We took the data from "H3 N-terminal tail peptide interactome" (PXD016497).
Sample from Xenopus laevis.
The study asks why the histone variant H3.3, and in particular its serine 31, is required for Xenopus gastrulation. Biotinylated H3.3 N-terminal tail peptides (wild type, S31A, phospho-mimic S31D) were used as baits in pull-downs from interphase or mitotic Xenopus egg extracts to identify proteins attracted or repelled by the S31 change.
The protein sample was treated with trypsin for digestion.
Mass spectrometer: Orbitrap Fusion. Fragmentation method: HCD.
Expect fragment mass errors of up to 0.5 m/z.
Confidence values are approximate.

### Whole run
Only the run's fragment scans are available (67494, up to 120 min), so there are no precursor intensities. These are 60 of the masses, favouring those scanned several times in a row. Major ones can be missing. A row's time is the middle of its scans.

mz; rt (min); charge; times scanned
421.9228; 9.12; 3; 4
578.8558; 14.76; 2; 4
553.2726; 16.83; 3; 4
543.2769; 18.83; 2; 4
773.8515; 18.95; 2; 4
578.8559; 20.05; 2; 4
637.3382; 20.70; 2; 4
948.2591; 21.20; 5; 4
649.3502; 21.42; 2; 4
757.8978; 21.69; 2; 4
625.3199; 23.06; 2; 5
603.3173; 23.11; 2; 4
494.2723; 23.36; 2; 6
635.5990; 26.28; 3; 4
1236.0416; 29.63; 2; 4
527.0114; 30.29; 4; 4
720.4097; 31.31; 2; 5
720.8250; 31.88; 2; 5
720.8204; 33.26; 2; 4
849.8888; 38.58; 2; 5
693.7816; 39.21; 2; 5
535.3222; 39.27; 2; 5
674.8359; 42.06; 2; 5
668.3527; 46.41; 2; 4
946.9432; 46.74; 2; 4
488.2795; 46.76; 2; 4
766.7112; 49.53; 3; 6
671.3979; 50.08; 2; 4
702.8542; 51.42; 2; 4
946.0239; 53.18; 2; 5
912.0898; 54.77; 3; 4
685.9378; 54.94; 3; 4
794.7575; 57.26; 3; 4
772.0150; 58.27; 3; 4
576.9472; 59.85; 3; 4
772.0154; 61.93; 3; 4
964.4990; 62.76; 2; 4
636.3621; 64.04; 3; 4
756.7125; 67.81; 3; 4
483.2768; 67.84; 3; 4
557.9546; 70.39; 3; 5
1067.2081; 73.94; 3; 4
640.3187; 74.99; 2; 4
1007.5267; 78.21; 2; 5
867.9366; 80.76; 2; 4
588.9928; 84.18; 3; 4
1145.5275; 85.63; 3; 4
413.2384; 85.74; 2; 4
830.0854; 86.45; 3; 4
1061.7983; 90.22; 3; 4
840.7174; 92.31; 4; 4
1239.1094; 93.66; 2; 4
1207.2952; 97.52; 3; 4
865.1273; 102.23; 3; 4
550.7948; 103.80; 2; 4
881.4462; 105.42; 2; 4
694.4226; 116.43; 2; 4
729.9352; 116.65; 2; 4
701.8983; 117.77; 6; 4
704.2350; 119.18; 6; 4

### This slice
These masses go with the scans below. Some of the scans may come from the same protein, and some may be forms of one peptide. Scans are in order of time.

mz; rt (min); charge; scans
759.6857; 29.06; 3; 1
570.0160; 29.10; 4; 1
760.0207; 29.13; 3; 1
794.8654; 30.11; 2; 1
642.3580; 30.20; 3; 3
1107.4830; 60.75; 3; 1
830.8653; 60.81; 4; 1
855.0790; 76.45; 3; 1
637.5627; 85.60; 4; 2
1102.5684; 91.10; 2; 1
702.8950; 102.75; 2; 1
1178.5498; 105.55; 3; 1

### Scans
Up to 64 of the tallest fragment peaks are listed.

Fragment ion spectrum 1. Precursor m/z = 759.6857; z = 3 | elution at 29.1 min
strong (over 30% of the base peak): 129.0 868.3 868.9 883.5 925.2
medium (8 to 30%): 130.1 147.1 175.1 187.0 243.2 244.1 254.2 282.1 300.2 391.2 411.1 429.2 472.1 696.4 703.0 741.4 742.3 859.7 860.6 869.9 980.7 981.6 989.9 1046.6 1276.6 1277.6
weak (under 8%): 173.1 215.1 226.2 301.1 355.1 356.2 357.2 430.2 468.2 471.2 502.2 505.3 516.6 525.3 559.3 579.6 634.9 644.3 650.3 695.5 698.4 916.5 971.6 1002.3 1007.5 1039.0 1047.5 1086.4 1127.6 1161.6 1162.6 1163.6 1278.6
Explained peaks: 868.3 = y(14)++, 129.0 = y(1)-H2O, 883.5 = b(8), 925.2 = y(15)++, 243.2 = y(2)-H2O, 411.1 = b(4)-H2O, 187.0 = b(2), 989.9 = y(16)++, 147.1 = y(1), 282.1 = b(3)-H2O, 429.2 = b(4), 300.2 = b(3), 980.7 = y(16)-H2O++, 1007.5 = y(8), 650.3 = y(5), 502.2 = y(4)-NH3
Top candidate: EGLELPEDEEEKKTMEENK
Confidence: 90%
From: Heat shock cognate protein HSP 90-beta (hsp90ab1, Q6AZV1)

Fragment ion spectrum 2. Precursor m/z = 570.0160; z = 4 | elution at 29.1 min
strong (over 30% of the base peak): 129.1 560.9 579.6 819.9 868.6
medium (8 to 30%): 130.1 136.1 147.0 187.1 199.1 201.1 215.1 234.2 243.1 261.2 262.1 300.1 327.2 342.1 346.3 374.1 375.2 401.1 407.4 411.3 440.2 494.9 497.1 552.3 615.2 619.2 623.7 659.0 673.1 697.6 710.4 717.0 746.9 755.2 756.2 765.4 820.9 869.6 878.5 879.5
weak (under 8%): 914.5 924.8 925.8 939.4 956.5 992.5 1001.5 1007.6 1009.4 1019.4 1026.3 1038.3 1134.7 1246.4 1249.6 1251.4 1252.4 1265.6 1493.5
The same neutral mass as scan 1, in a different charge state and at about the same time. Shared peaks include scan 1's b(2), b(3), y(1), y(8), y(14)++ and y(15)++.
Explained peaks: 579.6 = y(14)+++, 129.1 = y(1)-H2O, 868.6 = y(14)++, 819.9 = y(13)++, 147.0 = y(1), 261.2 = y(2), 215.1 = b(4)++, 243.1 = y(2)-H2O, 411.3 = b(4)-H2O, 187.1 = b(2), 440.2 = y(7)++, 673.1 = b(17)+++, 717.0 = y(18)+++, 401.1 = a(4), 300.1 = b(3), 924.8 = y(15)++, 1009.4 = b(17)++, 1007.6 = y(8), 1265.6 = y(10)
Top candidate: EGLELPEDEEEKKTMEENK
Confidence: 99%
From: Heat shock cognate protein HSP 90-beta (hsp90ab1, Q6AZV1)

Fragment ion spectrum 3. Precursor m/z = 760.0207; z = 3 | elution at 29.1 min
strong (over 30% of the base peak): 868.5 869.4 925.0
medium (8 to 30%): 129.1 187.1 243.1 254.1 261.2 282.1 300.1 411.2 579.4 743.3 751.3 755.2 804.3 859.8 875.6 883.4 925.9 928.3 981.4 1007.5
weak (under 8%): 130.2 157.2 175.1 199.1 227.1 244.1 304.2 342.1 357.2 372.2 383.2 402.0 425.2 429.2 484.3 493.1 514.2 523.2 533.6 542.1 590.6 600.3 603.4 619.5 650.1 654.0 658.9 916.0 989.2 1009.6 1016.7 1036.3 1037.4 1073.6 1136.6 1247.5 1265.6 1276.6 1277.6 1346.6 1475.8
Explained peaks: 868.5 = y(14)++, 925.0 = y(15)++, 129.1 = y(1)-H2O, 243.1 = y(2)-H2O, 859.8 = y(14)-NH3++ or y(14)-H2O++, 411.2 = b(4)-H2O, 187.1 = b(2), 751.3 = y(6), 282.1 = b(3)-H2O, 261.2 = y(2), 755.2 = y(12)++ or b(13)-H2O++, 300.1 = b(3), 883.4 = b(8), 1007.5 = y(8), 579.4 = y(14)+++, 1136.6 = y(9), 916.0 = y(15)-H2O++, 429.2 = b(4), 372.2 = y(3)-H2O, 1265.6 = y(10)
Top candidate: EGLELPEDEEEKKTMEENK via the M+1 peak
Confidence: 99%
From: Heat shock cognate protein HSP 90-beta (hsp90ab1, Q6AZV1)

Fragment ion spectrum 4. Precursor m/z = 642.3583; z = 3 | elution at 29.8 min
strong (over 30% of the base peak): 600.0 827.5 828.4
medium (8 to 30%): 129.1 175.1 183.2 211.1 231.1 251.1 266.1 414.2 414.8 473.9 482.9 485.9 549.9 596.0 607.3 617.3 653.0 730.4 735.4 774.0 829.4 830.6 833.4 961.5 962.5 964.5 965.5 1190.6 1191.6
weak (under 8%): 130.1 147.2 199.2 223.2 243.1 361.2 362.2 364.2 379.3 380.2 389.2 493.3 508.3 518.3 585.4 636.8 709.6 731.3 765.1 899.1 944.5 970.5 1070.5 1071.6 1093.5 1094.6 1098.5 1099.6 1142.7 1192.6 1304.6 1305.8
Explained peaks: 827.5 = y(7), 600.0 = y(15)+++, 828.4 = y(7) 13C, 830.6 = y(14)++, 482.9 = y(8)++, 617.3 = y(5), 596.0 = y(10)++, 961.5 = b(8), 414.2 = y(7)++, 964.5 = y(8), 1190.6 = y(10), 774.0 = y(13)++, 730.4 = y(6), 735.4 = b(6), 266.1 = b(2), 1191.6 = y(10) 13C, 965.5 = y(8) 13C, 653.0 = y(11)++, 175.1 = y(1), 962.5 = b(8) 13C, 549.9 = b(9)++, 518.3 = y(4), 899.1 = y(15)++, 709.6 = y(12)++, 389.2 = y(3), 1098.5 = b(9), 765.1 = y(13)-H2O++, 379.3 = b(3), 731.3 = y(6) 13C, 362.2 = b(3)-NH3, 1304.6 = y(11), 508.3 = b(4), 361.2 = b(3)-H2O, 944.5 = b(8)-NH3, 1093.5 = y(9), 1099.6 = b(9) 13C, 1305.8 = y(11) 13C, 1094.6 = y(9) 13C
Top candidate: KHLEINPEHPIVETLR
Confidence: 99%
From: Heat shock cognate protein HSP 90-beta (hsp90ab1, Q6AZV1)

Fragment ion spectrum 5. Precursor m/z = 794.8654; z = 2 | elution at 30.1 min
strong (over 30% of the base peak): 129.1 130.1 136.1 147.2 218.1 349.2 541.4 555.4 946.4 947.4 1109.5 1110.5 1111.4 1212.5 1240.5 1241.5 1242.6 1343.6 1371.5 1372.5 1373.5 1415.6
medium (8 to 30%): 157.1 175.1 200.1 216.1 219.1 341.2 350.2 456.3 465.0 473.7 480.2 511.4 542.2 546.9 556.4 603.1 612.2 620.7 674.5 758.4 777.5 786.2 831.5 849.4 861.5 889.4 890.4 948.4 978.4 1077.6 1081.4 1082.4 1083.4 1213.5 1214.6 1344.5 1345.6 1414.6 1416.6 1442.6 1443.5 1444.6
Explained peaks: 1109.5 = b(10), 218.1 = y(2), 147.2 = y(1), 946.4 = b(9), 1240.5 = b(11), 1241.5 = b(11) 13C, 136.1 = Y immonium, 129.1 = y(1)-H2O, 1110.5 = b(10) 13C, 349.2 = y(3), 947.4 = b(9) 13C, 555.4 = b(10)++, 1371.5 = b(12), 480.2 = y(4), 1081.4 = a(10), 1414.6 = a(13), 1443.5 = b(13) 13C, 1442.6 = b(13), 889.4 = b(8), 200.1 = y(2)-H2O, 786.2 = p-H2O++, 456.3 = b(4), 473.7 = b(9)++, 157.1 = a(2), 758.4 = b(7), 890.4 = b(8) 13C, 350.2 = y(3) 13C, 620.7 = b(11)++, 341.2 = b(3)
Top candidate: ALRDNSTMGYMMAK
Confidence: 99%
From: Heat shock cognate protein HSP 90-beta (hsp90ab1, Q6AZV1)

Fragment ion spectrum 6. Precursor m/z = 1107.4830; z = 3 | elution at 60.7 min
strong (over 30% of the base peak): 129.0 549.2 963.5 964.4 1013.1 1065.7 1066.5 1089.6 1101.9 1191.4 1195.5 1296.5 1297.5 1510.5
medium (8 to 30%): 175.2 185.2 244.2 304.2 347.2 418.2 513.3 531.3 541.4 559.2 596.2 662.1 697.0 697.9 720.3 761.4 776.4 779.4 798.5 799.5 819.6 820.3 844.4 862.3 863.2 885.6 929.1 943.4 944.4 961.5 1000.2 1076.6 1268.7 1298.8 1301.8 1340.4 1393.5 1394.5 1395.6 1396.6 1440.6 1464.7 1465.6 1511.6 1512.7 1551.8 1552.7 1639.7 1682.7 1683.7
Explained peaks: 963.5 = y(9) or b(17)++, 1296.5 = y(12), 1101.9 = p-H2O+++, 1013.1 = b(18)++, 1066.5 = y(10), 1297.5 = y(12) 13C, 1510.5 = y(14), 1065.7 = y(20)++, 1191.4 = b(10), 1195.5 = y(11), 929.1 = y(17)++, 1464.7 = b(13), 1511.6 = y(14) 13C, 662.1 = b(11)++, 1395.6 = y(13), 943.4 = b(8)-H2O, 820.3 = y(15)++, 1076.6 = b(9), 185.2 = b(2), 961.5 = b(8), 885.6 = y(16)++, 304.2 = y(2), 1465.6 = b(13) 13C, 1000.2 = y(19)++, 1396.6 = y(13) 13C, 175.2 = y(1), 720.3 = y(6), 798.5 = b(7), 596.2 = b(10)++, 1683.7 = b(15) 13C, 1682.7 = b(15), 776.4 = b(14)++, 1393.5 = b(12), 1340.4 = y(24)++, 1551.8 = b(14), 513.3 = b(5)
Top candidate: LAEQAERYDDMAASMKDVTECGGELSSEER
Confidence: 99%
From: Tyrosine 3-monooxygenase/tryptophan 5-monooxygenase activation protein theta S homeolog (ywhaq.S, Q7ZXH6)

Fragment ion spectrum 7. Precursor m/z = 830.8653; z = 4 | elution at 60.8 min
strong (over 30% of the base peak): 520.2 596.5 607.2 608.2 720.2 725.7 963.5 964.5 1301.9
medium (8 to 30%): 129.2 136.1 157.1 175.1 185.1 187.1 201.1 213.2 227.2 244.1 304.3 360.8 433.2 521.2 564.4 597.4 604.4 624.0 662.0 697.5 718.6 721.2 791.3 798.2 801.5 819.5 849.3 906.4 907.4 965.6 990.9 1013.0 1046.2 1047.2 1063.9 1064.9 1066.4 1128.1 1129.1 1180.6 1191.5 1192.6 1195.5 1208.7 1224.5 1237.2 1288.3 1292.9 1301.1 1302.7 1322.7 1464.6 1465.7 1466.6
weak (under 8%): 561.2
Same neutral mass as scan 6, in a different charge state and at about the same time. The peaks in common include scan 6's b(10)++, b(11)++, b(13), b(18)++, y(1), y(6), y(10) and y(11).
Explained peaks: 607.2 = y(5), 720.2 = y(6), 520.2 = y(4), 963.5 = b(17)++ or y(9), 608.2 = y(5) 13C, 596.5 = b(10)++, 1301.1 = b(24)++, 721.2 = y(6) 13C, 185.1 = b(2), 1191.5 = b(10), 1063.9 = b(19)++ or y(29)-H2O+++, 157.1 = a(2) or y(1)-H2O, 1066.4 = y(10), 1322.7 = b(11), 1013.0 = b(18)++, 304.3 = y(2) or y(5)++, 906.4 = y(8), 521.2 = y(4) 13C, 175.1 = y(1), 1046.2 = y(28)+++, 849.3 = y(7), 1180.6 = y(22)++, 1192.6 = b(10) 13C, 1465.7 = b(13) 13C, 433.2 = y(3), 1464.6 = b(13), 990.9 = y(19)-H2O++, 604.4 = b(16)+++, 1128.1 = b(20)++, 697.5 = b(12)++, 662.0 = b(11)++, 136.1 = Y immonium, 1195.5 = y(11), 360.8 = y(6)++
Top candidate: LAEQAERYDDMAASMKDVTECGGELSSEER
Confidence: 99%
From: Tyrosine 3-monooxygenase/tryptophan 5-monooxygenase activation protein theta S homeolog (ywhaq.S, Q7ZXH6)

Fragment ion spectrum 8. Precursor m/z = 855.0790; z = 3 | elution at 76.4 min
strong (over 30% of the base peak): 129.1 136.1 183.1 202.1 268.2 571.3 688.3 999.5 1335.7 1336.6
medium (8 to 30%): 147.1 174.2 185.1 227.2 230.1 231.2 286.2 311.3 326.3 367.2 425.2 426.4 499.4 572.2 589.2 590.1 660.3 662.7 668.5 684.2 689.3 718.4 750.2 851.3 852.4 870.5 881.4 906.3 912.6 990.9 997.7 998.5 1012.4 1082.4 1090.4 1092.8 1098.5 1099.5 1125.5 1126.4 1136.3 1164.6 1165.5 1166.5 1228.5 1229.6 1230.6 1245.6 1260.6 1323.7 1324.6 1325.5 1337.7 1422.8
Explained peaks: 571.3 = b(5)-H2O, 1335.7 = y(11), 1336.6 = y(11) 13C, 688.3 = b(6), 136.1 = Y immonium, 129.1 = a(1) or y(1)-H2O, 668.5 = y(11)++, 1228.5 = b(10), 851.3 = b(7), 689.3 = b(6) 13C, 147.1 = y(1), 589.2 = b(5), 1125.5 = y(9), 881.4 = y(7), 718.4 = y(6), 1166.5 = y(19)-H2O++, 1082.4 = b(9)-NH3
Top candidate: RGFEVVYM[Oxidation]TEPIDEYCVQQLK
Confidence: 99%
From: Heat shock cognate protein HSP 90-beta (hsp90ab1, Q6AZV1)

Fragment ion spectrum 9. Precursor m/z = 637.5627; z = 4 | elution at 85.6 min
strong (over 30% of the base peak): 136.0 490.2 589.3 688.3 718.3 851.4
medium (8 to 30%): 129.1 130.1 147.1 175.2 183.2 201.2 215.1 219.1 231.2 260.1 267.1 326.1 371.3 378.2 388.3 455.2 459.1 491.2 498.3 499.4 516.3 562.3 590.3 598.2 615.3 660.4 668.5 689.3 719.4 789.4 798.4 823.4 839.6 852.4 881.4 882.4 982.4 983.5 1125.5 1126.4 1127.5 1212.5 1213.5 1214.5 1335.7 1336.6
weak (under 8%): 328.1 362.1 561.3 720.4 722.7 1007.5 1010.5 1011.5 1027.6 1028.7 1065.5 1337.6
Against scan 8, this peptide measures about 15.99 Da lighter. Recurring here: that scan's b(6), b(7), y(1), y(6), y(7), y(9), y(11) and y(11)++. Moved by the same mass: that scan's b(10) to 1212.5.
Explained peaks: 136.0 = Y immonium, 688.3 = b(6), 589.3 = b(5), 851.4 = b(7), 718.3 = y(6), 490.2 = b(4), 689.3 = b(6) 13C, 590.3 = b(5) 13C, 660.4 = a(6), 1212.5 = b(10), 881.4 = y(7), 1125.5 = y(9), 852.4 = b(7) 13C, 516.3 = y(4), 1126.4 = y(9) 13C, 615.3 = y(5), 668.5 = y(11)++, 1213.5 = b(10) 13C, 129.1 = a(1) or y(1)-H2O, 719.4 = y(6) 13C, 882.4 = y(7) 13C, 147.1 = y(1), 1335.7 = y(11), 498.3 = y(4)-H2O, 1336.6 = y(11) 13C, 982.4 = b(8), 388.3 = y(3), 491.2 = b(4) 13C, 260.1 = y(2), 823.4 = a(7), 561.3 = a(5), 1007.5 = b(17)-H2O++, 1010.5 = y(8), 1065.5 = b(9)-H2O
Top candidate: RGFEVVYMTEPIDEYCVQQLK
Confidence: 99%
From: Heat shock cognate protein HSP 90-beta (hsp90ab1, Q6AZV1)

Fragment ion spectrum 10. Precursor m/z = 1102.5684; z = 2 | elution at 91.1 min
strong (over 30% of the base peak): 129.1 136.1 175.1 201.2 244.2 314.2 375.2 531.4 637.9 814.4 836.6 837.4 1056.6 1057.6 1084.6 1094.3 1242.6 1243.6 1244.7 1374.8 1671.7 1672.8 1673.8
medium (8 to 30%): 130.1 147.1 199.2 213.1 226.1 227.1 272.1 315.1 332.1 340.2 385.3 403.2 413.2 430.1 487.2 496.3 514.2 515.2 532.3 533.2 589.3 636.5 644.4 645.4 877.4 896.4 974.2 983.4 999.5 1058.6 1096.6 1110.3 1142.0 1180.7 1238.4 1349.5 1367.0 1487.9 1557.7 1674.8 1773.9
Explained peaks: 1672.8 = b(16), 1673.8 = b(16) 13C, 1243.6 = b(12)-H2O, 1056.6 = y(11), 375.2 = y(3), 836.6 = y(16)++, 314.2 = b(3)-H2O, 1242.6 = y(12), 1244.7 = b(12)-H2O 13C, 1671.7 = y(16), 531.4 = y(5), 814.4 = y(8), 175.1 = y(1), 532.3 = b(5), 514.2 = b(5)-H2O, 413.2 = b(4)-H2O, 332.1 = b(3), 644.4 = y(6), 403.2 = a(4), 1487.9 = y(14), 213.1 = b(2)-H2O, 1557.7 = y(15)-NH3, 999.5 = y(10)
Top candidate: ETTVTPSNMWGGQGLLGVSIR via the M+1 peak
Confidence: 99%
From: Golgi reassembly stacking protein 2 L homeolog (gorasp2.L, Q7ZYD0)

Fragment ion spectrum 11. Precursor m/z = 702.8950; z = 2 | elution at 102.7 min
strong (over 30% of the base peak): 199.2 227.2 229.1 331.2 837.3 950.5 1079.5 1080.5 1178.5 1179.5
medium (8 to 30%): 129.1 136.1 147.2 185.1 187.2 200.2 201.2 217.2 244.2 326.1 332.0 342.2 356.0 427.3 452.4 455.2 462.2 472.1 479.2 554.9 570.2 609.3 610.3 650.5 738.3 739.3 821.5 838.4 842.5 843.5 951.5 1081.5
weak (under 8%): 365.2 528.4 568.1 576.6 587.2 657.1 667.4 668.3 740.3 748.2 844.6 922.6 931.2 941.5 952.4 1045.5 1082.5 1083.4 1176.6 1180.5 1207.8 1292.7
Explained peaks: 199.2 = a(2), 227.2 = b(2), 1178.5 = y(10), 1179.5 = y(10) 13C, 1079.5 = y(9), 950.5 = y(8), 837.3 = y(7), 331.2 = y(3), 129.1 = y(1)-H2O, 244.2 = y(2), 738.3 = y(6), 609.3 = y(5), 455.2 = b(4), 838.4 = y(7) 13C, 147.2 = y(1), 739.3 = y(6) 13C, 326.1 = b(3), 427.3 = a(4), 610.3 = y(5) 13C, 462.2 = y(4), 667.4 = b(6)
Top candidate: LIVELVEFMSPK
Confidence: 99%
From: Peptide-N(4)-(N-acetyl-beta-glucosaminyl)asparagine amidase (XELAEV_18031057mg, A0A974HFE3)

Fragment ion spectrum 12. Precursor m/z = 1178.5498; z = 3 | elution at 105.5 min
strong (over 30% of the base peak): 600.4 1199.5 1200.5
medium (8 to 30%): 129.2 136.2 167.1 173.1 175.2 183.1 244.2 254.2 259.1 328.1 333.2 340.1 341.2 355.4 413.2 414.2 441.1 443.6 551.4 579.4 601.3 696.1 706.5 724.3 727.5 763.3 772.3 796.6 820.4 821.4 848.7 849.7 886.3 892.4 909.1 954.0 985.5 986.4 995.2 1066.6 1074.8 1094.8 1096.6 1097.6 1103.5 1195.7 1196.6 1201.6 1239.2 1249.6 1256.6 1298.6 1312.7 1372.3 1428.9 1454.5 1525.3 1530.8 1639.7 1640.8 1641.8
Explained peaks: 600.4 = y(11)++, 1199.5 = y(11), 1200.5 = y(11) 13C, 1639.7 = y(15), 1640.8 = y(15) 13C, 1312.7 = y(12), 1195.7 = b(12), 763.3 = y(7), 985.5 = b(10), 820.4 = y(15)++, 1196.6 = b(12) 13C, 1096.6 = y(21)-H2O++, 175.2 = y(1), 341.2 = b(4), 551.4 = b(6)-H2O, 706.5 = y(6), 333.2 = y(3), 244.2 = y(2)-H2O, 986.4 = b(10) 13C, 892.4 = y(8), 727.5 = b(14)++
Top candidate: LGLGIDDDDAPIEEASPSVPDDIPPLEGEEDASR
Confidence: 90%
From: Heat shock cognate protein HSP 90-beta (hsp90ab1, Q6AZV1)

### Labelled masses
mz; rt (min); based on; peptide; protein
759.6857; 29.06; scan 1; EGLELPEDEEEKKTMEENK; hsp90ab1
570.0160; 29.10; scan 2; EGLELPEDEEEKKTMEENK; hsp90ab1
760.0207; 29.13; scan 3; EGLELPEDEEEKKTMEENK via the M+1 peak; hsp90ab1
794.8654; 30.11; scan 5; ALRDNSTMGYMMAK; hsp90ab1
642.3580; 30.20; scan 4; KHLEINPEHPIVETLR; hsp90ab1
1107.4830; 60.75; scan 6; LAEQAERYDDMAASMKDVTECGGELSSEER; ywhaq.S
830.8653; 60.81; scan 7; LAEQAERYDDMAASMKDVTECGGELSSEER; ywhaq.S
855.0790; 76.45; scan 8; RGFEVVYM[Oxidation]TEPIDEYCVQQLK; hsp90ab1
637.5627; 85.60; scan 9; RGFEVVYMTEPIDEYCVQQLK; hsp90ab1
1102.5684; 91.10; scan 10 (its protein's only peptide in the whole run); ETTVTPSNMWGGQGLLGVSIR via the M+1 peak; gorasp2.L (rests on one peptide)
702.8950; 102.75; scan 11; LIVELVEFMSPK; Peptide-N(4)-(N-acetyl-beta-glucosaminyl)asparagine amidase (A0A974HFE3)
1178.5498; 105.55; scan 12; LGLGIDDDDAPIEEASPSVPDDIPPLEGEEDASR; hsp90ab1

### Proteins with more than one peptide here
- Scans 1, 2, 3, 4, 5, 8, 9 and 12: 5 peptides of Heat shock cognate protein HSP 90-beta (hsp90ab1, Q6AZV1). These scans cover residues 504-524, 537-555, 608-637 and 684-717 of its 722 residues.